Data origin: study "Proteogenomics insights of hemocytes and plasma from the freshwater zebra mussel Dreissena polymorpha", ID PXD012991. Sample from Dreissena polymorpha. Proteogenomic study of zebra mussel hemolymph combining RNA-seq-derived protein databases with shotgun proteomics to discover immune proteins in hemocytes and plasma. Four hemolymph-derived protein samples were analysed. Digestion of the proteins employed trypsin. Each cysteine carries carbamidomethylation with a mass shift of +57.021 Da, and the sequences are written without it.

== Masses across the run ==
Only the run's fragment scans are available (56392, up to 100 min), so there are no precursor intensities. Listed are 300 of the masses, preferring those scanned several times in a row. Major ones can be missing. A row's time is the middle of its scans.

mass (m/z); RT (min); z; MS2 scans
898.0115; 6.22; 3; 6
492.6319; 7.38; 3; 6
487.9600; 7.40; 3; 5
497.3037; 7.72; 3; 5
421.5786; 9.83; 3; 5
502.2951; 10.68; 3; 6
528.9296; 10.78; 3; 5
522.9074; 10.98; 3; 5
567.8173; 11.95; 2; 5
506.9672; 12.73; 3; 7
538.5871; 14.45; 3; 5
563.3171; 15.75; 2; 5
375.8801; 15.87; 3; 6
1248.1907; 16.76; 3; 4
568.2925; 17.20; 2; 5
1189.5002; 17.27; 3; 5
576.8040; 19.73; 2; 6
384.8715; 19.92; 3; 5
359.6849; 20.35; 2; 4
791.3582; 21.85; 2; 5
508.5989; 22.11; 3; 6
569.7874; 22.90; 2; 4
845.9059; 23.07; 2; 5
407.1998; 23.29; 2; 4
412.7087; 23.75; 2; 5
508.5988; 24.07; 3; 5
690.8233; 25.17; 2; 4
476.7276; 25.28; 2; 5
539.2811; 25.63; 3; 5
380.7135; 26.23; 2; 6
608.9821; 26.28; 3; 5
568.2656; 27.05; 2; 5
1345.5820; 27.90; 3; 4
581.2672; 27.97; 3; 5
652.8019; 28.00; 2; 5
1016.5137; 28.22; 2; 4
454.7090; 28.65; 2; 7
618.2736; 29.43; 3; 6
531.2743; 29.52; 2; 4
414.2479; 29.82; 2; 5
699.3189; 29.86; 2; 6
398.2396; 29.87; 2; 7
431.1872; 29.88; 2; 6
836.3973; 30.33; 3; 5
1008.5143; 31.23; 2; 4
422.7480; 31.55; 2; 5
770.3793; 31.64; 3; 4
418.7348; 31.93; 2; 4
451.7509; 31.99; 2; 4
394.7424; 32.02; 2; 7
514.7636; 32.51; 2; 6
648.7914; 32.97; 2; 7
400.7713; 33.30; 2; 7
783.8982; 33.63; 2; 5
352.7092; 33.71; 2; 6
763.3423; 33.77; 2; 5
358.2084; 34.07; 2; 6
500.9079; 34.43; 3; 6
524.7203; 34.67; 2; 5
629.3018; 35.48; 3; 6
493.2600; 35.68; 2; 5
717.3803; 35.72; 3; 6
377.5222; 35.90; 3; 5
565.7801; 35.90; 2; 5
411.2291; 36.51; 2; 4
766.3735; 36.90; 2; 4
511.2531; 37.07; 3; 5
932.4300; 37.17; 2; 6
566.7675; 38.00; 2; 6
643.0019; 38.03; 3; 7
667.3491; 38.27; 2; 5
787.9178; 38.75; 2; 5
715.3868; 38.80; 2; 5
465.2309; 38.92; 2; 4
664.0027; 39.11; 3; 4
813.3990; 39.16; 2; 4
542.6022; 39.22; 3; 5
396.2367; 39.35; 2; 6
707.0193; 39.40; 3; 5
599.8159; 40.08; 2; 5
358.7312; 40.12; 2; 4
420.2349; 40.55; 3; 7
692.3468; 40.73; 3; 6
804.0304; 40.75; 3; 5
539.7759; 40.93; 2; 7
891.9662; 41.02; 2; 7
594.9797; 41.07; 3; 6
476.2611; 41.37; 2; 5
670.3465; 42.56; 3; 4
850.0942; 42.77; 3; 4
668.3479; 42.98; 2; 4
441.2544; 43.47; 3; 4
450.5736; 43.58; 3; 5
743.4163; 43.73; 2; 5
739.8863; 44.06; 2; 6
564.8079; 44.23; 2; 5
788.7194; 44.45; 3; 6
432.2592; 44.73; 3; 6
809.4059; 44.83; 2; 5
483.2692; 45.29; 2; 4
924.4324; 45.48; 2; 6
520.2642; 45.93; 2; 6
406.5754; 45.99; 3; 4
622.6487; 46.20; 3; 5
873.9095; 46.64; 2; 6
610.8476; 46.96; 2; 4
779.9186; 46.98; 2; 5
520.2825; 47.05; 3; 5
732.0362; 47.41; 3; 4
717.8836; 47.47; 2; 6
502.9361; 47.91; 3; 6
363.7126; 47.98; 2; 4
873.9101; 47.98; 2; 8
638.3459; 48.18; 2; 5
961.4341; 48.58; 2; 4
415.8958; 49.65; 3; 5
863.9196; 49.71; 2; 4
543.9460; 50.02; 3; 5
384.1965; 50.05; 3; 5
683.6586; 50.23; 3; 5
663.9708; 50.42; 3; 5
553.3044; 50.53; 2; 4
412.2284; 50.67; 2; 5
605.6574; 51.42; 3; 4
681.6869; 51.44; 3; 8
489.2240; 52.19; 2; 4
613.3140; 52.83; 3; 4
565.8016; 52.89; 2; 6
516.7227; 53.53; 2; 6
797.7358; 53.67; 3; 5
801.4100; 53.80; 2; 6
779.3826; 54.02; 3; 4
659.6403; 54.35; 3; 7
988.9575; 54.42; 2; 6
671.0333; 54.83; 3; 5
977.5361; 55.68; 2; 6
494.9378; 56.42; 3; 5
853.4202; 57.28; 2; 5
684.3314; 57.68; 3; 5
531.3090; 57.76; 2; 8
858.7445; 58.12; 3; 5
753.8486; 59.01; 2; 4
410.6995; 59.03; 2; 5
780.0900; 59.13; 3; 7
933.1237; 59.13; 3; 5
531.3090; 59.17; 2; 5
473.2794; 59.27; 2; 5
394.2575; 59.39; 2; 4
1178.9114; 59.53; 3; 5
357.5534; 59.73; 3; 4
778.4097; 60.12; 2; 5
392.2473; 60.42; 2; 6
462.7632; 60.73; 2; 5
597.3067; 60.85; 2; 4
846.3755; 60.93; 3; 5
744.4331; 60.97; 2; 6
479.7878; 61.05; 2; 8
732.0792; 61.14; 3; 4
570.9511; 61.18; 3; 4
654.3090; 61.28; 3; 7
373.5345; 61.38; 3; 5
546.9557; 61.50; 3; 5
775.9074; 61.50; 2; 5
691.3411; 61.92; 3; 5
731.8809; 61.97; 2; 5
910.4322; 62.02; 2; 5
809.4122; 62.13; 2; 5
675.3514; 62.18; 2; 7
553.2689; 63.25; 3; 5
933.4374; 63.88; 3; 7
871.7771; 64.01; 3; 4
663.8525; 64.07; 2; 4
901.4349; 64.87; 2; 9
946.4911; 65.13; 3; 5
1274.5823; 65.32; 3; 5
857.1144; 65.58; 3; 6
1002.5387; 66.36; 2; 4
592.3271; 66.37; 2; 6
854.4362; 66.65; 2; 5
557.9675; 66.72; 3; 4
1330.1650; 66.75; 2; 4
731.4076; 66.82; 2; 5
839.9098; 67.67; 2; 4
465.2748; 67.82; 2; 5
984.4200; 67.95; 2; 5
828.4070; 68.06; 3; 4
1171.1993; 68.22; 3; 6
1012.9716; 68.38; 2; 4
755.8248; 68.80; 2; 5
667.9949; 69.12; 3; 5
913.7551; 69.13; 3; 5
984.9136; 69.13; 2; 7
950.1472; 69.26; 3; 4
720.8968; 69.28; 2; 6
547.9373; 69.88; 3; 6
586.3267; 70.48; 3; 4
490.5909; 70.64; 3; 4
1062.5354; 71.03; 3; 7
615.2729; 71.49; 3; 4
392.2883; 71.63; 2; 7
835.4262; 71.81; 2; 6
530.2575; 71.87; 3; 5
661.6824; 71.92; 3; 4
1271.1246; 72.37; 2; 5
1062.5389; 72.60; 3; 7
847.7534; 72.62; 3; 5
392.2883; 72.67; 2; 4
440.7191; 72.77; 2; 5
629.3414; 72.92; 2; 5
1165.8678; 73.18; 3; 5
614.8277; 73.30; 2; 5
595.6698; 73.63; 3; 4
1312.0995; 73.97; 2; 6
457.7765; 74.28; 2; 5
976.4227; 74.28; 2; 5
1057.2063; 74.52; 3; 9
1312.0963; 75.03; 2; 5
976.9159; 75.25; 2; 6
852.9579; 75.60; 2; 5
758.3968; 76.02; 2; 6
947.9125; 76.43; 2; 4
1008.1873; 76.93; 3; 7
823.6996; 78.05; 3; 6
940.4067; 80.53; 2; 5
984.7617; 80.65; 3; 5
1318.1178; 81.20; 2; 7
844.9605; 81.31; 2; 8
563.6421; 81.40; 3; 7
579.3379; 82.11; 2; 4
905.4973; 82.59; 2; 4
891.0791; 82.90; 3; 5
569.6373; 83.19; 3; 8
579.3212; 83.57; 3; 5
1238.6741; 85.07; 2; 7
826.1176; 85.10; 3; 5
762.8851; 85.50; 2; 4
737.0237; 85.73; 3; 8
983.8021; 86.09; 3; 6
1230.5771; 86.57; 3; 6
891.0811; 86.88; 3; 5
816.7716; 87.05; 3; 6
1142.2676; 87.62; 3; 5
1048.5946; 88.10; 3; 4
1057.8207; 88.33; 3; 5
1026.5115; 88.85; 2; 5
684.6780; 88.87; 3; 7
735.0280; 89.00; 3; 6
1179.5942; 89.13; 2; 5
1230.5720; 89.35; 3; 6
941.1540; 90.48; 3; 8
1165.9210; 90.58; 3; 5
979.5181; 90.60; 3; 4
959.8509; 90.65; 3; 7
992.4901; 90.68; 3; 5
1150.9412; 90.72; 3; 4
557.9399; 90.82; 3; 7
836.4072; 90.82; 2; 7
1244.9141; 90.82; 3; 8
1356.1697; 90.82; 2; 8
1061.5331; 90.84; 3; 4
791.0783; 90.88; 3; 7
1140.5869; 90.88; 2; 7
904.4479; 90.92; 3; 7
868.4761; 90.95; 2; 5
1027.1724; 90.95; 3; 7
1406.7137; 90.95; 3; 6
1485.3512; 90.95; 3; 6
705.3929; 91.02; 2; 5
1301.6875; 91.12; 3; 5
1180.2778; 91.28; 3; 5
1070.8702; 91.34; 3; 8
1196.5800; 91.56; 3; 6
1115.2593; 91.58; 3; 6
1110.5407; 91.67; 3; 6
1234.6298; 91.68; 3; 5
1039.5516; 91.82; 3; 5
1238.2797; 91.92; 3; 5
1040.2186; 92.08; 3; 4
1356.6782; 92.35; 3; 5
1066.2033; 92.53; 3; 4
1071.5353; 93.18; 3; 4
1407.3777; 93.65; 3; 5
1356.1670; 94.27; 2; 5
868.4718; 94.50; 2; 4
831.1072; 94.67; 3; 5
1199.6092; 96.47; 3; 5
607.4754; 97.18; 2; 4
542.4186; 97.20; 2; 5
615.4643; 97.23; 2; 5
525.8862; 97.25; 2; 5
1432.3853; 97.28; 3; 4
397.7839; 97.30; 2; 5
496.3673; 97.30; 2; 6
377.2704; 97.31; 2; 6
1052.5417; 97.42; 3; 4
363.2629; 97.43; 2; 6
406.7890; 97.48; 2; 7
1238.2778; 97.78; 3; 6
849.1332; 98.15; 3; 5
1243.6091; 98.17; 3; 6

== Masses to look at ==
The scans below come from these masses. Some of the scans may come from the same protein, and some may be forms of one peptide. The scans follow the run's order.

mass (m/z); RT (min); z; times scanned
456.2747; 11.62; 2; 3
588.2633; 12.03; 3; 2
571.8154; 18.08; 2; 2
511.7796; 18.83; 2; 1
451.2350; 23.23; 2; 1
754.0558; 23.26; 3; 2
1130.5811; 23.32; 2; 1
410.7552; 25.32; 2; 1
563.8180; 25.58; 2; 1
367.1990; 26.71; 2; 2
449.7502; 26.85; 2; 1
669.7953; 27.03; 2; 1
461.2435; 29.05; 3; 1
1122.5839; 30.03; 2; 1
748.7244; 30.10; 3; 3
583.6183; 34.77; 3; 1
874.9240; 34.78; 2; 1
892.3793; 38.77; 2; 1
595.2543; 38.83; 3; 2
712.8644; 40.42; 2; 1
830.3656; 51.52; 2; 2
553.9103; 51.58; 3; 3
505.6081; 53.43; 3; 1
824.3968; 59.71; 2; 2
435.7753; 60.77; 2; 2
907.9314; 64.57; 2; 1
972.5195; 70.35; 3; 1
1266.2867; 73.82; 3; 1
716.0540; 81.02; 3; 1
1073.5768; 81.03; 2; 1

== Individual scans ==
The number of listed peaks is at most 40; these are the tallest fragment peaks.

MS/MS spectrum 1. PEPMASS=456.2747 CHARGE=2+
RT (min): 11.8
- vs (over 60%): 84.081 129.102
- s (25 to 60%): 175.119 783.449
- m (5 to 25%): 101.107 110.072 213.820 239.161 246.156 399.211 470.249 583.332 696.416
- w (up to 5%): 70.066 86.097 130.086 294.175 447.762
Proposed sequence: KSLLASHR, 99%
Protein: Ribosomal protein L3 (DPMN_024036, A0A9D4LP06)
Peaks accounted for: 84.081 -> Imm-K-NH3, 86.097 -> Imm-L/I, 101.107 -> a1, 110.072 -> Imm-H, 175.119 -> y1, 399.211 -> y3, 447.762 -> precursor-NH3^2, 470.249 -> y4, 583.332 -> y5, 696.416 -> y6, 783.449 -> y7

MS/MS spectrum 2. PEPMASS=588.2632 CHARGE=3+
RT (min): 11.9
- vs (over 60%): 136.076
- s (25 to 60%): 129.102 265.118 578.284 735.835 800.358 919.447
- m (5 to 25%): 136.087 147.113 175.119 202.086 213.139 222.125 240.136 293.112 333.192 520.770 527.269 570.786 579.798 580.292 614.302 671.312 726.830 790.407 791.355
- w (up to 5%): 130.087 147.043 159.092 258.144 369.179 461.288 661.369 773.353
Proposed sequence: YEEADDRGNVSHQSR, 99%
Protein: PDZ and LIM domain protein Zasp (DPMN_030916, A0A9D4RGT9)
Peaks accounted for: 136.076 -> Imm-Y, 175.119 -> y1, 265.118 -> a2, 293.112 -> b2, 520.770 -> y9^2, 527.269 -> y4, 578.284 -> y10^2, 614.302 -> y5, 671.312 -> y12^2, 726.830 -> y13-H2O^2, 735.835 -> y13^2, 791.355 -> y14-H2O^2, 800.358 -> y14^2

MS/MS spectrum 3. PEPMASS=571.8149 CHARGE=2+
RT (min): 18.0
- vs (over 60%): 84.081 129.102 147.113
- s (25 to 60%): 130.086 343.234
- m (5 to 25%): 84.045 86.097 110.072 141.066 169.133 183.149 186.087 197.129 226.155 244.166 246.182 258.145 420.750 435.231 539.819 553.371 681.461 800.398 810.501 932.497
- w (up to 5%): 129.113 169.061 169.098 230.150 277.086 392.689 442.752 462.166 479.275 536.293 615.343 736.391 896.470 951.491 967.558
Proposed sequence: ANM(+15.99)EKPIPVK, 99%
Protein: Ribosomal protein L3 (DPMN_024036, A0A9D4LP06)
Peaks accounted for: 84.045 -> Imm-E-H2O, 84.081 -> Imm-K-NH3, 86.097 -> Imm-L/I, 129.102 -> y1-H2O, 130.086 -> y1-NH3, 147.113 -> y1, 169.061 -> b2-NH3, 169.133 -> internal-PV-CO, 186.087 -> b2, 197.129 -> internal-PV, 226.155 -> internal-KP, 230.150 -> internal-EK-CO, 246.182 -> y2, 258.145 -> internal-EK, 277.086 -> internal-M(+15.99)E, 343.234 -> y3, 462.166 -> b4, 479.275 -> y8^2, 536.293 -> y9^2, 539.819 -> precursor-CH4SO^2, 553.371 -> y5, 681.461 -> y6, 800.398 -> b7, 810.501 -> y7

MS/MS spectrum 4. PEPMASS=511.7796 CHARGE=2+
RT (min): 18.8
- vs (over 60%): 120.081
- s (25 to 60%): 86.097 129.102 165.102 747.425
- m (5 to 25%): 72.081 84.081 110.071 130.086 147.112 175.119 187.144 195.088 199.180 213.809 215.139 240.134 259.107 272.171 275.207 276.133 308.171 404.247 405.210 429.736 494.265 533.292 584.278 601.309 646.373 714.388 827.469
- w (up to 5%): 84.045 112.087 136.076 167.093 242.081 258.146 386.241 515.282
Proposed sequence: FQTIEEKK, 99%
Protein: Ribosomal protein L3 (DPMN_024036, A0A9D4LP06)
Peaks accounted for: 84.045 -> Imm-E-H2O, 84.081 -> Imm-K-NH3, 86.097 -> Imm-L/I, 120.081 -> Imm-F, 129.102 -> y1-H2O, 130.086 -> y1-NH3, 147.112 -> y1, 187.144 -> internal-TI-CO, 215.139 -> internal-TI, 258.146 -> y4-H2O^2, 259.107 -> b2-NH3, 275.207 -> y2, 276.133 -> b2, 386.241 -> y3-H2O, 404.247 -> y3, 429.736 -> y7-NH3^2, 515.282 -> y4-H2O, 533.292 -> y4, 646.373 -> y5, 747.425 -> y6

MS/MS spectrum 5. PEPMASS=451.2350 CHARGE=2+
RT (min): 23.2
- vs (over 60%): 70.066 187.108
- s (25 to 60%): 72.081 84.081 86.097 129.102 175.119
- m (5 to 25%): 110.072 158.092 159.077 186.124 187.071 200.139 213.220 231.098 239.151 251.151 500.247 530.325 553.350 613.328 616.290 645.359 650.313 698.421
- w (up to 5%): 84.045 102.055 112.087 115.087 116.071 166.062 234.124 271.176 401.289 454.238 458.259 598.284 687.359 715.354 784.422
Proposed sequence: DAAKTEVPA, 90%
Protein: Ribosomal protein L3 (DPMN_024036, A0A9D4LP06)
Peaks accounted for: 70.066 -> Imm-P, 72.081 -> Imm-V, 84.045 -> Imm-E-H2O, 84.081 -> Imm-K-NH3, 102.055 -> Imm-E, 159.077 -> a2, 187.071 -> b2, 187.108 -> y2, 200.139 -> internal-AK, 231.098 -> internal-TE, 271.176 -> internal-AAK, 458.259 -> internal-KTEV, 598.284 -> b6-H2O, 616.290 -> b6, 715.354 -> b7
Probably co-isolated: VRDELIR/2 at m/z 450.77, with 175.119 -> y1, 401.289 -> y3, 500.247 -> b4, 613.328 -> b5, 645.359 -> y5

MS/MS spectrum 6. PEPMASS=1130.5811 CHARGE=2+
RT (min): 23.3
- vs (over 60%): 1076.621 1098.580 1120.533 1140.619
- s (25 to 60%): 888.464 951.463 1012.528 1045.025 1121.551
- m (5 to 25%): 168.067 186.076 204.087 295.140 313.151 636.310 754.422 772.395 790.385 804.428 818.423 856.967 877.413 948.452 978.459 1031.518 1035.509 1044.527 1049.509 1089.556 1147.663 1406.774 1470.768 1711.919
Proposed sequence: TAPSQPAHSTAAPPKPTGM(+15.99)GAIR, 90%
Protein: PDZ and LIM domain protein Zasp (DPMN_030916, A0A9D4RGT9)
Peaks accounted for: 295.140 -> internal-PSQ-H2O, 313.151 -> internal-PSQ, 636.310 -> b7-NH3, 754.422 -> y8-CH4SO, 790.385 -> b8, 804.428 -> y16^2, 818.423 -> y8, 877.413 -> b9, 888.464 -> y18^2, 951.463 -> b20^2, 978.459 -> b10, 1044.527 -> y21^2, 1045.025 -> y21^2+i, 1049.509 -> b11, 1076.621 -> y11-CH4SO, 1098.580 -> precursor-CH4SO^2, 1120.533 -> b12, 1140.619 -> y11, 1147.663 -> y12-CH4SO, 1406.774 -> y15-CH4SO, 1470.768 -> y15, 1711.919 -> y18-CH4SO

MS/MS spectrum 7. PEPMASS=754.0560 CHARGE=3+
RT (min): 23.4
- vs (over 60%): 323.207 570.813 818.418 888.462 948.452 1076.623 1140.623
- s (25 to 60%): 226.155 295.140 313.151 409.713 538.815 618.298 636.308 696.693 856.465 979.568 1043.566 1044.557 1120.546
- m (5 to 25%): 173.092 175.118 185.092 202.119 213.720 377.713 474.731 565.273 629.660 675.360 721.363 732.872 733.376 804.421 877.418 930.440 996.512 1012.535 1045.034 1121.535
The same neutral mass as scan 6, in a different charge state and at about the same time. Shared peaks include that scan's b9, b12, y8, y11, y16^2 and y18^2.
Proposed sequence: TAPSQPAHSTAAPPKPTGM(+15.99)GAIR, 85%
Protein: PDZ and LIM domain protein Zasp (DPMN_030916, A0A9D4RGT9)
Peaks accounted for: 173.092 -> b2, 175.118 -> y1, 185.092 -> internal-PS, 226.155 -> internal-PK, 295.140 -> internal-PSQ-H2O, 313.151 -> internal-PSQ, 323.207 -> internal-PPK, 377.713 -> y8-CH4SO^2, 409.713 -> y8^2, 538.815 -> y11-CH4SO^2, 565.273 -> internal-PAHSTA, 570.813 -> y11^2, 618.298 -> internal-PSQPAH, 636.308 -> b7-NH3, 696.693 -> y21^3, 721.363 -> y7, 804.421 -> y16^2, 818.418 -> y8, 856.465 -> y18-CH4SO^2, 877.418 -> b9, 888.462 -> y18^2, 979.568 -> y10-CH4SO, 1043.566 -> y10, 1076.623 -> y11-CH4SO, 1120.546 -> b12, 1140.623 -> y11

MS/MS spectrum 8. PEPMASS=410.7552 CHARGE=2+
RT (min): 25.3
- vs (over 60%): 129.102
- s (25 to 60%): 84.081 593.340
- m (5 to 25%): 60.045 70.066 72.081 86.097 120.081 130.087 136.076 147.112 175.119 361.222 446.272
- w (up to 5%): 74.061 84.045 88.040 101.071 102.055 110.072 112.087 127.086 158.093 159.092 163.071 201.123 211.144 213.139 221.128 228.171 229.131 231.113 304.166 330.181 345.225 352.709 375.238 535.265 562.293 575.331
Proposed sequence: VKFTVAR, 99%
Protein: Ribosomal protein L3 (DPMN_024036, A0A9D4LP06)
Peaks accounted for: 72.081 -> Imm-V, 74.061 -> Imm-T, 84.081 -> Imm-K-NH3, 112.087 -> Imm-R-NH3, 120.081 -> Imm-F, 158.093 -> y1-NH3, 175.119 -> y1, 211.144 -> b2-NH3, 228.171 -> b2, 229.131 -> y2-NH3, 345.225 -> y3, 352.709 -> y6-NH3^2, 361.222 -> y6^2, 375.238 -> b3, 446.272 -> y4, 575.331 -> y5-H2O, 593.340 -> y5

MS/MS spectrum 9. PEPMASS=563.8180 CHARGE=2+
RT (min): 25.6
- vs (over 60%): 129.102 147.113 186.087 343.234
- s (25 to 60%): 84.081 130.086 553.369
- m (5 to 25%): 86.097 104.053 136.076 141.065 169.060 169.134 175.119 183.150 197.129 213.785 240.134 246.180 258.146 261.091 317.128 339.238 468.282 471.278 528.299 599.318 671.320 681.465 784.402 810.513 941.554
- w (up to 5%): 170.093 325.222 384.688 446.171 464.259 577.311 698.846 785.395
Against scan 3, the neutral mass is about 15.99 Da lighter. The peaks in common include scan 3's b2, y1, y2, y3, y5, y6 and y7. Moved by the same mass, divided by the ion's charge: scan 3's b4 to 446.171, b7 to 784.402, y8^2 to 471.278, y9^2 to 528.299.
Proposed sequence: ANMEKPIPVK, 99%
Protein: Ribosomal protein L3 (DPMN_024036, A0A9D4LP06)
Peaks accounted for: 84.081 -> Imm-K-NH3, 86.097 -> Imm-L/I, 104.053 -> Imm-M, 129.102 -> y1-H2O, 130.086 -> y1-NH3, 147.113 -> y1, 169.060 -> b2-NH3, 169.134 -> internal-PV-CO, 186.087 -> b2, 197.129 -> internal-PV, 240.134 -> internal-EK-H2O, 246.180 -> y2, 258.146 -> internal-EK, 261.091 -> internal-ME, 317.128 -> b3, 325.222 -> y3-H2O, 339.238 -> internal-KPI, 343.234 -> y3, 446.171 -> b4, 468.282 -> internal-EKPI, 471.278 -> y8^2, 528.299 -> y9^2, 553.369 -> y5, 671.320 -> b6, 681.465 -> y6, 784.402 -> b7, 810.513 -> y7, 941.554 -> y8

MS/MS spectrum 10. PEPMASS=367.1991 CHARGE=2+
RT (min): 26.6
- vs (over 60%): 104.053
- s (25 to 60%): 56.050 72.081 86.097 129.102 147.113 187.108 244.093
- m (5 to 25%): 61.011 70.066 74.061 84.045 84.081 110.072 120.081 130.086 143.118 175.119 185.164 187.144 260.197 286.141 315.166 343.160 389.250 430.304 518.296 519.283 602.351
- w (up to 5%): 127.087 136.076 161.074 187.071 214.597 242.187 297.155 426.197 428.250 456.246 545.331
Proposed sequence: MGDAVIK, 99%
Protein: PDZ and LIM domain protein Zasp (DPMN_030916, A0A9D4RGT9)
Peaks accounted for: 72.081 -> Imm-V, 84.081 -> Imm-K-NH3, 86.097 -> Imm-L/I, 104.053 -> Imm-M, 129.102 -> y1-H2O, 130.086 -> y1-NH3, 147.113 -> y1, 161.074 -> a2, 187.071 -> internal-DA, 242.187 -> y2-H2O, 244.093 -> internal-GDA, 260.197 -> y2, 286.141 -> internal-DAV, 343.160 -> internal-GDAV, 430.304 -> y4, 545.331 -> y5, 602.351 -> y6

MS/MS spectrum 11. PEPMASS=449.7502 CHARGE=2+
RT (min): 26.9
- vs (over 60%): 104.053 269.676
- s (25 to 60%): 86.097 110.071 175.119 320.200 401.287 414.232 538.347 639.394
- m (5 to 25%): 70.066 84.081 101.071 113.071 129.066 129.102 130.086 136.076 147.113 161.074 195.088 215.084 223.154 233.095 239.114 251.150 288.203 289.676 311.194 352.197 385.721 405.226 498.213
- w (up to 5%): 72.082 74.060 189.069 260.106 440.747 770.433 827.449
Proposed sequence: AGMTHILR, 99%
Protein: Ribosomal protein L3 (DPMN_024036, A0A9D4LP06)
Peaks accounted for: 74.060 -> Imm-T, 86.097 -> Imm-L/I, 101.071 -> a2, 104.053 -> Imm-M, 110.071 -> Imm-H, 129.066 -> b2, 161.074 -> internal-GM-CO, 175.119 -> y1, 189.069 -> internal-GM, 215.084 -> internal-MT-H2O, 223.154 -> internal-HI-CO, 233.095 -> internal-MT, 239.114 -> internal-TH, 251.150 -> internal-HI, 260.106 -> b3, 269.676 -> y4^2, 288.203 -> y2, 311.194 -> y5-H2O^2, 320.200 -> y5^2, 352.197 -> internal-THI, 385.721 -> y6^2, 401.287 -> y3, 405.226 -> y7-H2O^2, 414.232 -> y7^2, 440.747 -> precursor-H2O^2, 498.213 -> b5, 538.347 -> y4, 639.394 -> y5, 770.433 -> y6, 827.449 -> y7

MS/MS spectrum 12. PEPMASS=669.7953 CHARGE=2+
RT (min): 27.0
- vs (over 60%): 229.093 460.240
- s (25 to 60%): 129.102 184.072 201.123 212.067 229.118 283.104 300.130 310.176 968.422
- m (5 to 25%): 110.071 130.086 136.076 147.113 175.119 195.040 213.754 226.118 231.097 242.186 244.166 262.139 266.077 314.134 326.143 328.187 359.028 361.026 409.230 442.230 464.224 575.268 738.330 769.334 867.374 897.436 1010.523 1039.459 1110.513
Proposed sequence: NNAATEYDPTDK, 99%
Protein: Ribosomal protein L3 (DPMN_024036, A0A9D4LP06)
Peaks accounted for: 129.102 -> y1-H2O, 130.086 -> y1-NH3, 136.076 -> Imm-Y, 147.113 -> y1, 212.067 -> b2-NH3, 229.093 -> b2, 231.097 -> internal-TE, 262.139 -> y2, 283.104 -> b3-NH3, 300.130 -> b3, 314.134 -> internal-DPT, 442.230 -> y4-H2O, 460.240 -> y4, 575.268 -> y5, 738.330 -> y6, 867.374 -> y7, 968.422 -> y8, 1039.459 -> y9

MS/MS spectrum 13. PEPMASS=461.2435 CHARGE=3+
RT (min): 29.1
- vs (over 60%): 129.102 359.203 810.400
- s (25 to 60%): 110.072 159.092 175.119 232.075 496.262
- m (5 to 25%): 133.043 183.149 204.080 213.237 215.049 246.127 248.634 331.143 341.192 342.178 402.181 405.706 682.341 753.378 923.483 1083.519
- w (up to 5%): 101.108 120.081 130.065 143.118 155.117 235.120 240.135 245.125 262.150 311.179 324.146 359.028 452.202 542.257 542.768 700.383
Proposed sequence: KVACIGAWHPSR, 99%
Protein: Ribosomal protein L3 (DPMN_024036, A0A9D4LP06)
Peaks accounted for: 101.108 -> a1, 110.072 -> Imm-H, 133.043 -> Imm-C(cam), 159.092 -> Imm-W, 175.119 -> y1, 204.080 -> internal-AC-CO, 232.075 -> internal-AC, 235.120 -> internal-HP, 245.125 -> y2-NH3, 248.634 -> y4^2, 262.150 -> y2, 324.146 -> internal-WH, 331.143 -> internal-VAC, 341.192 -> y3-H2O, 342.178 -> y3-NH3, 359.203 -> y3, 402.181 -> internal-ACIG, 405.706 -> y7^2, 452.202 -> internal-GAWH, 496.262 -> y4, 542.257 -> y9^2, 682.341 -> y5, 700.383 -> b7, 753.378 -> y6, 810.400 -> y7, 923.483 -> y8, 1083.519 -> y9

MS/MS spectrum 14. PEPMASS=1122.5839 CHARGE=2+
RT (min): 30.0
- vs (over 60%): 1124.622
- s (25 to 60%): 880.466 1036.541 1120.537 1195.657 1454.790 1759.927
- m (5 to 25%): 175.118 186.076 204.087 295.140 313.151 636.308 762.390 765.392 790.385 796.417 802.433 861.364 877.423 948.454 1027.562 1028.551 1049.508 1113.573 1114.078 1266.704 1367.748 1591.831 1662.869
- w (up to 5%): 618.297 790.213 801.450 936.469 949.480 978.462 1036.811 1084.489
Compared with scan 7, this peptide measures about 15.99 Da lighter. Recurring here: scan 7's b9, b12 and y1. Moved by the same mass, divided by the ion's charge: scan 7's y8 to 802.433, y10 to 1027.562, y11 to 1124.622, y16^2 to 796.417, y18^2 to 880.466.
Proposed sequence: TAPSQPAHSTAAPPKPTGMGAIR, 99%
Protein: PDZ and LIM domain protein Zasp (DPMN_030916, A0A9D4RGT9)
Peaks accounted for: 175.118 -> y1, 295.140 -> internal-PSQ-H2O, 313.151 -> internal-PSQ, 618.297 -> internal-PSQPAH, 636.308 -> b7-NH3, 762.390 -> a8, 790.385 -> b8, 796.417 -> y16^2, 802.433 -> y8, 877.423 -> b9, 880.466 -> y18^2, 978.462 -> b10, 1027.562 -> y10, 1036.541 -> y21^2, 1049.508 -> b11, 1113.573 -> precursor-H2O^2, 1114.078 -> precursor-NH3^2, 1120.537 -> b12, 1124.622 -> y11, 1195.657 -> y12, 1266.704 -> y13, 1367.748 -> y14, 1454.790 -> y15, 1591.831 -> y16, 1662.869 -> y17, 1759.927 -> y18

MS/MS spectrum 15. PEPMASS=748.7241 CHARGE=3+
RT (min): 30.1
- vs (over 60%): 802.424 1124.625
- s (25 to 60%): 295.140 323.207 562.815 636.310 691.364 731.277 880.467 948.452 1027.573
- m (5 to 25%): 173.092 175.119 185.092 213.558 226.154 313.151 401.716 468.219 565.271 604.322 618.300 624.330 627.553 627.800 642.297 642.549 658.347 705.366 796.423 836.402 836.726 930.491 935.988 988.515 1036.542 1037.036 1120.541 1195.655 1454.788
Same neutral mass as scan 14, at another charge and at about the same time. Recurring here: that scan's y8, y10, y11, y12, y15, y16^2, y18^2 and y21^2.
Proposed sequence: TAPSQPAHSTAAPPKPTGMGAIR, 99%
Protein: PDZ and LIM domain protein Zasp (DPMN_030916, A0A9D4RGT9)
Peaks accounted for: 173.092 -> b2, 175.119 -> y1, 185.092 -> internal-PS, 226.154 -> internal-PK, 295.140 -> internal-PSQ-H2O, 313.151 -> internal-PSQ, 323.207 -> internal-PPK, 401.716 -> y8^2, 562.815 -> y11^2, 565.271 -> internal-PAHSTA, 604.322 -> y6, 618.300 -> internal-PSQPAH, 691.364 -> y21^3, 705.366 -> y7, 796.423 -> y16^2, 802.424 -> y8, 880.467 -> y18^2, 935.988 -> y19-NH3^2, 1027.573 -> y10, 1036.542 -> y21^2, 1037.036 -> y21^2+i, 1120.541 -> b12, 1124.625 -> y11, 1195.655 -> y12, 1454.788 -> y15

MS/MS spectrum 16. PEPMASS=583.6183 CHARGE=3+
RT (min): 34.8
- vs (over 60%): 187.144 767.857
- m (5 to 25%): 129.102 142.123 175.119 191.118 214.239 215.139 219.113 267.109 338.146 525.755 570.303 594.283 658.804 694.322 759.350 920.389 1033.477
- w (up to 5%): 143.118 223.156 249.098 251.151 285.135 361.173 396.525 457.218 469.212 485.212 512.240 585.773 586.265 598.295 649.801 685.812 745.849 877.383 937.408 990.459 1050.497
Proposed sequence: TIFAEHLSEECTRR, 99%
Protein: Ribosomal protein L3 (DPMN_024036, A0A9D4LP06)
Peaks accounted for: 175.119 -> y1, 187.144 -> a2, 191.118 -> internal-FA-CO, 215.139 -> b2, 219.113 -> internal-FA, 223.156 -> internal-HL-CO, 249.098 -> internal-EH-H2O, 251.151 -> internal-HL, 267.109 -> internal-EH, 338.146 -> internal-AEH, 361.173 -> y5^2, 469.212 -> y7^2, 485.212 -> internal-FAEH, 512.240 -> y12^3, 525.755 -> y8^2, 585.773 -> y9-NH3^2, 594.283 -> y9^2, 649.801 -> y10-H2O^2, 658.804 -> y10^2, 685.812 -> y11-NH3^2, 694.322 -> y11^2, 759.350 -> y12-NH3^2, 767.857 -> y12^2, 920.389 -> y7-NH3, 937.408 -> y7, 1033.477 -> y8-NH3, 1050.497 -> y8

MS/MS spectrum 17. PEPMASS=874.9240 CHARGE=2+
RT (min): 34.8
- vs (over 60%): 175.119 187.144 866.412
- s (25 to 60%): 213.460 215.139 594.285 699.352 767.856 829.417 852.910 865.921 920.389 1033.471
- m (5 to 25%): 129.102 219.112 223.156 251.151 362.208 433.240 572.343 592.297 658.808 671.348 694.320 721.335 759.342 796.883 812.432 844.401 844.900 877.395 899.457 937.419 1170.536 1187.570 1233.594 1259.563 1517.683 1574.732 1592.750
The same neutral mass as scan 16, in a different charge state and at about the same time. Recurring here: that scan's b2, y1, y7, y9^2, y10^2, y11^2 and y12^2.
Proposed sequence: TIFAEHLSEECTRR, 99%
Protein: Ribosomal protein L3 (DPMN_024036, A0A9D4LP06)
Peaks accounted for: 175.119 -> y1, 187.144 -> a2, 215.139 -> b2, 219.112 -> internal-FA, 223.156 -> internal-HL-CO, 251.151 -> internal-HL, 362.208 -> b3, 433.240 -> b4, 592.297 -> y4, 594.285 -> y9^2, 658.808 -> y10^2, 671.348 -> a6, 694.320 -> y11^2, 699.352 -> b6, 721.335 -> y5, 759.342 -> y12-NH3^2, 767.856 -> y12^2, 812.432 -> b7, 865.921 -> precursor-H2O^2, 866.412 -> precursor-NH3^2, 899.457 -> b8, 920.389 -> y7-NH3, 937.419 -> y7, 1033.471 -> y8-NH3, 1170.536 -> y9-NH3, 1187.570 -> y9, 1517.683 -> y12-NH3, 1574.732 -> b13

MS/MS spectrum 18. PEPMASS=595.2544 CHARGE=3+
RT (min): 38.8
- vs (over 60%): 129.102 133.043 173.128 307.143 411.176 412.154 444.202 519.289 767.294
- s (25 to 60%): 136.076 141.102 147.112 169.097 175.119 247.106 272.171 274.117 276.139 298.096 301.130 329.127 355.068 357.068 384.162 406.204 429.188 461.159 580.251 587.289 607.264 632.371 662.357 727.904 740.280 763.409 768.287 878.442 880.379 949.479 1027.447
Proposed sequence: QYHPACFLCYHCK, 99%
Protein: PDZ and LIM domain protein Zasp (DPMN_030916, A0A9D4RGT9)
Peaks accounted for: 129.102 -> y1-H2O, 133.043 -> Imm-C(cam), 136.076 -> Imm-Y, 141.102 -> internal-PA-CO, 147.112 -> y1, 169.097 -> internal-PA, 274.117 -> b2-H2O, 298.096 -> internal-HC, 301.130 -> internal-YH, 307.143 -> y2, 329.127 -> internal-PAC, 411.176 -> b3-H2O, 429.188 -> b3, 444.202 -> y3, 461.159 -> internal-CYH, 580.251 -> b5-NH3, 607.264 -> y4, 740.280 -> b6-NH3, 767.294 -> y5, 880.379 -> y6, 1027.447 -> y7

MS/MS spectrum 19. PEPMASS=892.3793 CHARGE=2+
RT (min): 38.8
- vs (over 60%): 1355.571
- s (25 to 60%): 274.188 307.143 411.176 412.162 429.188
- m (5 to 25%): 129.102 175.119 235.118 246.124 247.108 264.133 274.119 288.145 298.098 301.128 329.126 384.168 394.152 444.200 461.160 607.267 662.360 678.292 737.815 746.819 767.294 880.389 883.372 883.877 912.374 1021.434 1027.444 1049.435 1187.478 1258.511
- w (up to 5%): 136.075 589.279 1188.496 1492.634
The same neutral mass as scan 18, in a different charge state and at about the same time. The peaks in common include that scan's b3, y2, y3, y4, y5, y6 and y7.
Proposed sequence: QYHPACFLCYHCK, 99%
Protein: PDZ and LIM domain protein Zasp (DPMN_030916, A0A9D4RGT9)
Peaks accounted for: 129.102 -> y1-H2O, 136.075 -> Imm-Y, 235.118 -> internal-HP, 264.133 -> a2, 274.119 -> b2-H2O, 298.098 -> internal-HC, 301.128 -> internal-YH, 307.143 -> y2, 329.126 -> internal-PAC, 411.176 -> b3-H2O, 412.162 -> b3-NH3, 429.188 -> b3, 444.200 -> y3, 461.160 -> internal-CYH, 589.279 -> internal-PACFL, 607.267 -> y4, 678.292 -> y10^2, 746.819 -> y11^2, 767.294 -> y5, 880.389 -> y6, 883.372 -> precursor-H2O^2, 883.877 -> precursor-NH3^2, 1027.444 -> y7, 1187.478 -> y8, 1258.511 -> y9, 1355.571 -> y10, 1492.634 -> y11

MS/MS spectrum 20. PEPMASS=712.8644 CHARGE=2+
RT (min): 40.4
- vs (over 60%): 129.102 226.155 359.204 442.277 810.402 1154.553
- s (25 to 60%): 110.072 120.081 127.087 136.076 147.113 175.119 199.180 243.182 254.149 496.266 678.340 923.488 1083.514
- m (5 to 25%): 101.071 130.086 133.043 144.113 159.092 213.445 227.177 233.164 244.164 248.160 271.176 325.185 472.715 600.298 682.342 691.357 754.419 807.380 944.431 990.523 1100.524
Compared with scan 13, this peptide measures about 43.01 Da heavier. Shared peaks include scan 13's y1, y3, y4, y5, y7, y8 and y9.
Proposed sequence: K(+43.01)VACIGAWHPSR, 75%
Protein: Ribosomal protein L3 (DPMN_024036, A0A9D4LP06), if the peptide is right
Peaks accounted for: 110.072 -> Imm-H, 133.043 -> Imm-C(cam), 144.113 -> a1, 159.092 -> Imm-W, 175.119 -> y1, 243.182 -> a2, 254.149 -> b2-NH3, 271.176 -> b2, 325.185 -> b3-NH3, 359.204 -> y3, 496.266 -> y4, 682.342 -> y5, 810.402 -> y7, 923.488 -> y8, 1083.514 -> y9, 1154.553 -> y10

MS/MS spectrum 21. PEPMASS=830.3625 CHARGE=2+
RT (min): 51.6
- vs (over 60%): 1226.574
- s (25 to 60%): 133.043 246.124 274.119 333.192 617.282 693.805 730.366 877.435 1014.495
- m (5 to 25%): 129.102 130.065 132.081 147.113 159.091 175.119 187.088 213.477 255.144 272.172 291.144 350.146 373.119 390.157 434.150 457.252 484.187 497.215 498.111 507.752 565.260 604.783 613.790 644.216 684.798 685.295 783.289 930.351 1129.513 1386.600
Proposed sequence: SWCPDHFICANPR, 99%
Protein: PDZ and LIM domain protein Zasp (DPMN_030916, A0A9D4RGT9)
Peaks accounted for: 133.043 -> Imm-C(cam), 159.091 -> Imm-W, 175.119 -> y1, 246.124 -> a2, 255.144 -> y2-NH3, 272.172 -> y2, 274.119 -> b2, 350.146 -> internal-PDH, 373.119 -> internal-CPD, 434.150 -> b3, 457.252 -> y4, 497.215 -> internal-PDHF, 507.752 -> y8^2, 565.260 -> y9^2, 604.783 -> y10-H2O^2, 613.790 -> y10^2, 617.282 -> y5, 684.798 -> y11-H2O^2, 685.295 -> y11-NH3^2, 693.805 -> y11^2, 730.366 -> y6, 783.289 -> b6, 877.435 -> y7, 930.351 -> b7, 1014.495 -> y8, 1129.513 -> y9, 1226.574 -> y10, 1386.600 -> y11

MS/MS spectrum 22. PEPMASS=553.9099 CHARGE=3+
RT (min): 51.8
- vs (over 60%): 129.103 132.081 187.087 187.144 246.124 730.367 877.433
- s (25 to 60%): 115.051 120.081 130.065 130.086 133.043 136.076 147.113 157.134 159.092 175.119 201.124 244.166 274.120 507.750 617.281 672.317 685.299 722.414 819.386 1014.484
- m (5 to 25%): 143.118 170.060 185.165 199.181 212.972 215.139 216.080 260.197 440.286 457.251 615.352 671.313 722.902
Same neutral mass as scan 21, at another charge and at about the same time. Shared peaks include that scan's b2, y1, y4, y5, y6, y7, y8 and y8^2.
Proposed sequence: SWCPDHFICANPR, 99%
Protein: PDZ and LIM domain protein Zasp (DPMN_030916, A0A9D4RGT9)
Peaks accounted for: 120.081 -> Imm-F, 133.043 -> Imm-C(cam), 159.092 -> Imm-W, 175.119 -> y1, 246.124 -> a2, 274.120 -> b2, 457.251 -> y4, 507.750 -> y8^2, 617.281 -> y5, 730.367 -> y6, 877.433 -> y7, 1014.484 -> y8

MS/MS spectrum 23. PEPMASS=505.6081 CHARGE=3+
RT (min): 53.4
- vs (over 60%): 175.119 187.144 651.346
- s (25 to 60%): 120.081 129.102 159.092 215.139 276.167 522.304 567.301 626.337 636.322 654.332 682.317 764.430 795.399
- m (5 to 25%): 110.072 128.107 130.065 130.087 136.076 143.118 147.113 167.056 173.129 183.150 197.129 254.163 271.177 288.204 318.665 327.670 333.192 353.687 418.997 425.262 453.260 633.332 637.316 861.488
Proposed sequence: RPQANSPLESFIR, 99%
Protein: Arf-GAP domain-containing protein (DPMN_082436, A0A9D4BHG9)
Peaks accounted for: 120.081 -> Imm-F, 175.119 -> y1, 254.163 -> b2, 271.177 -> y2-NH3, 288.204 -> y2, 318.665 -> b6-H2O^2, 327.670 -> b6^2, 425.262 -> a4, 453.260 -> b4, 522.304 -> y4, 567.301 -> b5, 626.337 -> a6, 633.332 -> y5-H2O, 636.322 -> b6-H2O, 651.346 -> y5, 654.332 -> b6, 764.430 -> y6, 861.488 -> y7

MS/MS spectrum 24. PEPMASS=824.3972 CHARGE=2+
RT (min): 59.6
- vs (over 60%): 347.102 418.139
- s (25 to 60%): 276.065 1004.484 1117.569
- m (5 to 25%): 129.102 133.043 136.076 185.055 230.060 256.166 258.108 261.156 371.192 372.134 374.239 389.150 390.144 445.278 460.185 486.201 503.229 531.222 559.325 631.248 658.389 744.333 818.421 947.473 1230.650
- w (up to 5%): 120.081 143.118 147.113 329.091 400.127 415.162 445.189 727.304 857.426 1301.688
Proposed sequence: CDAAIIGECVNALNK, 99%
Protein: PDZ and LIM domain protein Zasp (DPMN_030916, A0A9D4RGT9)
Peaks accounted for: 129.102 -> y1-H2O, 133.043 -> a1, 147.113 -> y1, 256.166 -> internal-AAI, 258.108 -> internal-DAA, 261.156 -> y2, 276.065 -> b2, 329.091 -> b3-H2O, 347.102 -> b3, 371.192 -> internal-DAAI, 374.239 -> y3, 389.150 -> internal-ECV, 390.144 -> a4, 400.127 -> b4-H2O, 418.139 -> b4, 445.189 -> internal-CVNA, 445.278 -> y4, 460.185 -> internal-IGEC, 503.229 -> a5, 531.222 -> b5, 559.325 -> y5, 658.389 -> y6, 818.421 -> y7, 1004.484 -> y9, 1117.569 -> y10, 1230.650 -> y11, 1301.688 -> y12

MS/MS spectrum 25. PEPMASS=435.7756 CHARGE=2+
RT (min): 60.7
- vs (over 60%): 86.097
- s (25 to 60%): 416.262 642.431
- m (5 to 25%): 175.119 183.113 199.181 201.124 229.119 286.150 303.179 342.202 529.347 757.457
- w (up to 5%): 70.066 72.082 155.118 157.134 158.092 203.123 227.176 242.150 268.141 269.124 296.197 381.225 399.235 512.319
Proposed sequence: LDLLLQR, 99%
Protein: PDZ and LIM domain protein Zasp (DPMN_030916, A0A9D4RGT9)
Peaks accounted for: 86.097 -> Imm-L/I, 158.092 -> y1-NH3, 175.119 -> y1, 199.181 -> internal-LL-CO, 201.124 -> a2, 227.176 -> internal-LL, 229.119 -> b2, 242.150 -> internal-LQ, 286.150 -> y2-NH3, 303.179 -> y2, 342.202 -> b3, 399.235 -> y3-NH3, 416.262 -> y3, 512.319 -> y4-NH3, 529.347 -> y4, 642.431 -> y5, 757.457 -> y6

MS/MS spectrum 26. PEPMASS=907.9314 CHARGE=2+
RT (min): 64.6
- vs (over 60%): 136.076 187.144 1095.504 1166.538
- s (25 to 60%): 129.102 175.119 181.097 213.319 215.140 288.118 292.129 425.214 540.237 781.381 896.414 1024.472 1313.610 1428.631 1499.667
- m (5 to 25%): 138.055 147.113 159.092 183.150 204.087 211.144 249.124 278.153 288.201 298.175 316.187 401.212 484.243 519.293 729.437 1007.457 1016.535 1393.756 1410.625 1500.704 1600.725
Proposed sequence: TLTADFAAQDQLDSYR, 99%
Protein: RRM domain-containing protein (DPMN_178110, A0A9D4E9Z9)
Peaks accounted for: 136.076 -> Imm-Y, 175.119 -> y1, 187.144 -> a2, 215.140 -> b2, 288.118 -> internal-TAD, 298.175 -> b3-H2O, 316.187 -> b3, 425.214 -> y3, 484.243 -> b5-H2O, 540.237 -> y4, 781.381 -> y6, 896.414 -> y7, 1007.457 -> y8-NH3, 1024.472 -> y8, 1095.504 -> y9, 1166.538 -> y10, 1313.610 -> y11, 1410.625 -> y12-H2O, 1428.631 -> y12, 1499.667 -> y13, 1600.725 -> y14

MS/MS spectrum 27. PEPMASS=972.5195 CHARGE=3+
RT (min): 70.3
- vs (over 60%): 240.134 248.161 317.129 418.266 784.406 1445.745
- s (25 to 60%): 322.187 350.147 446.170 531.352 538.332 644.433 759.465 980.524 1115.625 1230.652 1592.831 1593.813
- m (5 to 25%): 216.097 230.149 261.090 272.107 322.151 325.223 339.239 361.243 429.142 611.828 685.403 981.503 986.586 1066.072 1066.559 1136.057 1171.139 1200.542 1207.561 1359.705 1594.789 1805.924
Proposed sequence: ANMEKPIPVKN(+0.98)VFSQDENIDIIGITK with an M+1 precursor, 45%; alternatively ANMEKPIPVKNVFSQDENIDIIGITK with an M+2 precursor, 30%; alternatively ANMEKPIPVKNVFSQ(+0.98)DENIDIIGITK with an M+1 precursor, 15%
Protein: Ribosomal protein L3 (DPMN_024036, A0A9D4LP06)
Peaks accounted for (first sequence): 216.097 -> internal-SQ, 230.149 -> y2-H2O, 248.161 -> y2, 261.090 -> internal-ME, 317.129 -> b3, 325.223 -> internal-PVK, 339.239 -> internal-KPI, 361.243 -> y3, 418.266 -> y4, 429.142 -> b4-NH3, 446.170 -> b4, 531.352 -> y5, 644.433 -> y6, 759.465 -> y7, 784.406 -> b7, 980.524 -> b9, 986.586 -> y9, 1066.072 -> y19^2, 1115.625 -> y10, 1136.057 -> b20^2, 1171.139 -> y21^2, 1230.652 -> y11, 1445.745 -> y13, 1592.831 -> y14

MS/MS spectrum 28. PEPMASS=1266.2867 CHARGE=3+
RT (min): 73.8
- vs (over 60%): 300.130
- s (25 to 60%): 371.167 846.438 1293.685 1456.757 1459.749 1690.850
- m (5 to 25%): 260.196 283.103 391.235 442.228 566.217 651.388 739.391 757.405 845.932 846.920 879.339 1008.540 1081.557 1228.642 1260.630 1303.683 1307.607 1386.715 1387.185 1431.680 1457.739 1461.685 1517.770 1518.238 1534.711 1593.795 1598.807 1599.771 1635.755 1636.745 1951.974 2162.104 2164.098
Proposed sequence: NNAATEYDPTDKTITPLGGFPHYGEVKNDFLMIK, 90%
Protein: Ribosomal protein L3 (DPMN_024036, A0A9D4LP06)
Peaks accounted for: 260.196 -> y2, 283.103 -> b3-NH3, 300.130 -> b3, 371.167 -> b4, 391.235 -> y3, 442.228 -> internal-PTDK, 651.388 -> y5, 845.932 -> y14^2, 846.438 -> y14^2+i, 879.339 -> b8, 1008.540 -> y8, 1081.557 -> y19^2, 1260.630 -> precursor-NH3^3, 1293.685 -> y11, 1456.757 -> y12, 1459.749 -> y26^2, 1534.711 -> b14, 1593.795 -> y13, 1598.807 -> y28^2, 1635.755 -> b15, 1636.745 -> b15+i, 1690.850 -> y14, 1951.974 -> y17, 2162.104 -> y19

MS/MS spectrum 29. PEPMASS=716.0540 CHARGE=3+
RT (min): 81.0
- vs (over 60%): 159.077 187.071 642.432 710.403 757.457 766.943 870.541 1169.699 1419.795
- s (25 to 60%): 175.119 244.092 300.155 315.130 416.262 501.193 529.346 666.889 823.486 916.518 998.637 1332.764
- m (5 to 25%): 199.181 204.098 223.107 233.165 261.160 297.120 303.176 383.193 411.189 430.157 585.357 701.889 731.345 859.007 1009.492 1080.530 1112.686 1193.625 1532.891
Relative to scan 25, this peptide measures about 1275.60 Da heavier. Shared peaks include scan 25's y1, y2, y3, y4, y5 and y6.
Proposed sequence: DAQDAIISYGNKLDLLLQR, 99%
Protein: PDZ and LIM domain protein Zasp (DPMN_030916, A0A9D4RGT9)
Peaks accounted for: 159.077 -> a2, 175.119 -> y1, 187.071 -> b2, 244.092 -> internal-QD, 297.120 -> b3-H2O, 300.155 -> internal-DAI, 303.176 -> y2, 315.130 -> b3, 416.262 -> y3, 430.157 -> b4, 501.193 -> b5, 529.346 -> y4, 585.357 -> y10^2, 642.432 -> y5, 666.889 -> y11^2, 701.889 -> y12-NH3^2, 710.403 -> y12^2, 757.457 -> y6, 766.943 -> y13^2, 823.486 -> y14^2, 859.007 -> y15^2, 870.541 -> y7, 916.518 -> y16^2, 998.637 -> y8, 1112.686 -> y9, 1169.699 -> y10, 1332.764 -> y11, 1419.795 -> y12, 1532.891 -> y13

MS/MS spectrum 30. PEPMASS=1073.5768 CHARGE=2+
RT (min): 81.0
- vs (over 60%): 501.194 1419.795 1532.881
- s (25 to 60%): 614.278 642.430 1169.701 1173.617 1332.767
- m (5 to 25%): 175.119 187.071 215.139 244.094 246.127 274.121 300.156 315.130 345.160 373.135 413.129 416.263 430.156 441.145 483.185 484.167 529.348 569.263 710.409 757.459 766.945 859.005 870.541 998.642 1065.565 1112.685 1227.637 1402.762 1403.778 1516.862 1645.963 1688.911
The same neutral mass as scan 29, at another charge and at about the same time. Recurring here: that scan's y8, y9, y10, y11, y12, y13, y13^2 and y15^2.
Proposed sequence: DAQDAIISYGNKLDLLLQR, 99%
Protein: PDZ and LIM domain protein Zasp (DPMN_030916, A0A9D4RGT9)
Peaks accounted for: 175.119 -> y1, 187.071 -> b2, 244.094 -> internal-QD, 300.156 -> internal-DAI, 315.130 -> b3, 413.129 -> b4-NH3, 416.263 -> y3, 430.156 -> b4, 483.185 -> b5-H2O, 484.167 -> b5-NH3, 501.194 -> b5, 529.348 -> y4, 614.278 -> b6, 642.430 -> y5, 757.459 -> y6, 766.945 -> y13^2, 859.005 -> y15^2, 870.541 -> y7, 998.642 -> y8, 1112.685 -> y9, 1169.701 -> y10, 1332.767 -> y11, 1402.762 -> y12-NH3, 1419.795 -> y12, 1532.881 -> y13, 1645.963 -> y14

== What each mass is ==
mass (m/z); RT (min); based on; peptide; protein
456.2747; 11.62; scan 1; KSLLASHR; Ribosomal protein L3 (A0A9D4LP06)
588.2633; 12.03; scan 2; YEEADDRGNVSHQSR; PDZ and LIM domain protein Zasp (A0A9D4RGT9)
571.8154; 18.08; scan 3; ANM(+15.99)EKPIPVK; Ribosomal protein L3 (A0A9D4LP06)
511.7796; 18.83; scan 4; FQTIEEKK; Ribosomal protein L3 (A0A9D4LP06)
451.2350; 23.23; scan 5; DAAKTEVPA; Ribosomal protein L3 (A0A9D4LP06)
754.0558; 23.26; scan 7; TAPSQPAHSTAAPPKPTGM(+15.99)GAIR; PDZ and LIM domain protein Zasp (A0A9D4RGT9)
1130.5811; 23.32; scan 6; TAPSQPAHSTAAPPKPTGM(+15.99)GAIR; PDZ and LIM domain protein Zasp (A0A9D4RGT9)
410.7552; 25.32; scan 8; VKFTVAR; Ribosomal protein L3 (A0A9D4LP06)
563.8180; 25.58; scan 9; ANMEKPIPVK; Ribosomal protein L3 (A0A9D4LP06)
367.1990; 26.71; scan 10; MGDAVIK; PDZ and LIM domain protein Zasp (A0A9D4RGT9)
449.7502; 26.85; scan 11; AGMTHILR; Ribosomal protein L3 (A0A9D4LP06)
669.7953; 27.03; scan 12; NNAATEYDPTDK; Ribosomal protein L3 (A0A9D4LP06)
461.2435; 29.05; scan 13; KVACIGAWHPSR; Ribosomal protein L3 (A0A9D4LP06)
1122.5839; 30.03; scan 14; TAPSQPAHSTAAPPKPTGMGAIR; PDZ and LIM domain protein Zasp (A0A9D4RGT9)
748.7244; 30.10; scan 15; TAPSQPAHSTAAPPKPTGMGAIR; PDZ and LIM domain protein Zasp (A0A9D4RGT9)
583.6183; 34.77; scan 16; TIFAEHLSEECTRR; Ribosomal protein L3 (A0A9D4LP06)
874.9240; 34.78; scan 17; TIFAEHLSEECTRR; Ribosomal protein L3 (A0A9D4LP06)
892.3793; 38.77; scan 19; QYHPACFLCYHCK; PDZ and LIM domain protein Zasp (A0A9D4RGT9)
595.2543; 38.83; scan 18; QYHPACFLCYHCK; PDZ and LIM domain protein Zasp (A0A9D4RGT9)
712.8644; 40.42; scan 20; K(+43.01)VACIGAWHPSR (uncertain); Ribosomal protein L3 (A0A9D4LP06), if the peptide is right
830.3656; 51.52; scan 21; SWCPDHFICANPR; PDZ and LIM domain protein Zasp (A0A9D4RGT9)
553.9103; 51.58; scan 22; SWCPDHFICANPR; PDZ and LIM domain protein Zasp (A0A9D4RGT9)
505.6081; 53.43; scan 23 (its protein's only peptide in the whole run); RPQANSPLESFIR; Arf-GAP domain-containing protein (A0A9D4BHG9) (rests on one peptide)
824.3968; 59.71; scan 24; CDAAIIGECVNALNK; PDZ and LIM domain protein Zasp (A0A9D4RGT9)
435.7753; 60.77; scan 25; LDLLLQR; PDZ and LIM domain protein Zasp (A0A9D4RGT9)
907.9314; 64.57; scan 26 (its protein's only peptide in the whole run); TLTADFAAQDQLDSYR; RRM domain-containing protein (A0A9D4E9Z9) (rests on one peptide)
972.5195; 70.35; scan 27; ANMEKPIPVKN(+0.98)VFSQDENIDIIGITK with an M+1 precursor (uncertain); Ribosomal protein L3 (A0A9D4LP06)
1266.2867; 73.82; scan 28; NNAATEYDPTDKTITPLGGFPHYGEVKNDFLMIK; Ribosomal protein L3 (A0A9D4LP06)
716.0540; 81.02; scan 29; DAQDAIISYGNKLDLLLQR; PDZ and LIM domain protein Zasp (A0A9D4RGT9)
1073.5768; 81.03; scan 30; DAQDAIISYGNKLDLLLQR; PDZ and LIM domain protein Zasp (A0A9D4RGT9)

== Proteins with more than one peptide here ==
- Scans 1, 3, 4, 5, 8, 9, 11, 12, 13, 16, 17, 27 and 28: 11 peptides of Ribosomal protein L3 (DPMN_024036, A0A9D4LP06). These scans cover residues 51-58, 104-117, 199-224, 250-268, 301-334, 349-356, 379-386 and 395-403 of its 403 residues. Scan 20 may belong here too.
- Scans 2, 6, 7, 10, 14, 15, 18, 19, 21, 22, 24, 25, 29 and 30: 8 peptides of PDZ and LIM domain protein Zasp (DPMN_030916, A0A9D4RGT9). These scans cover residues 33-51, 165-179, 253-275, 278-284, 312-324 and 358-385 of its 468 residues.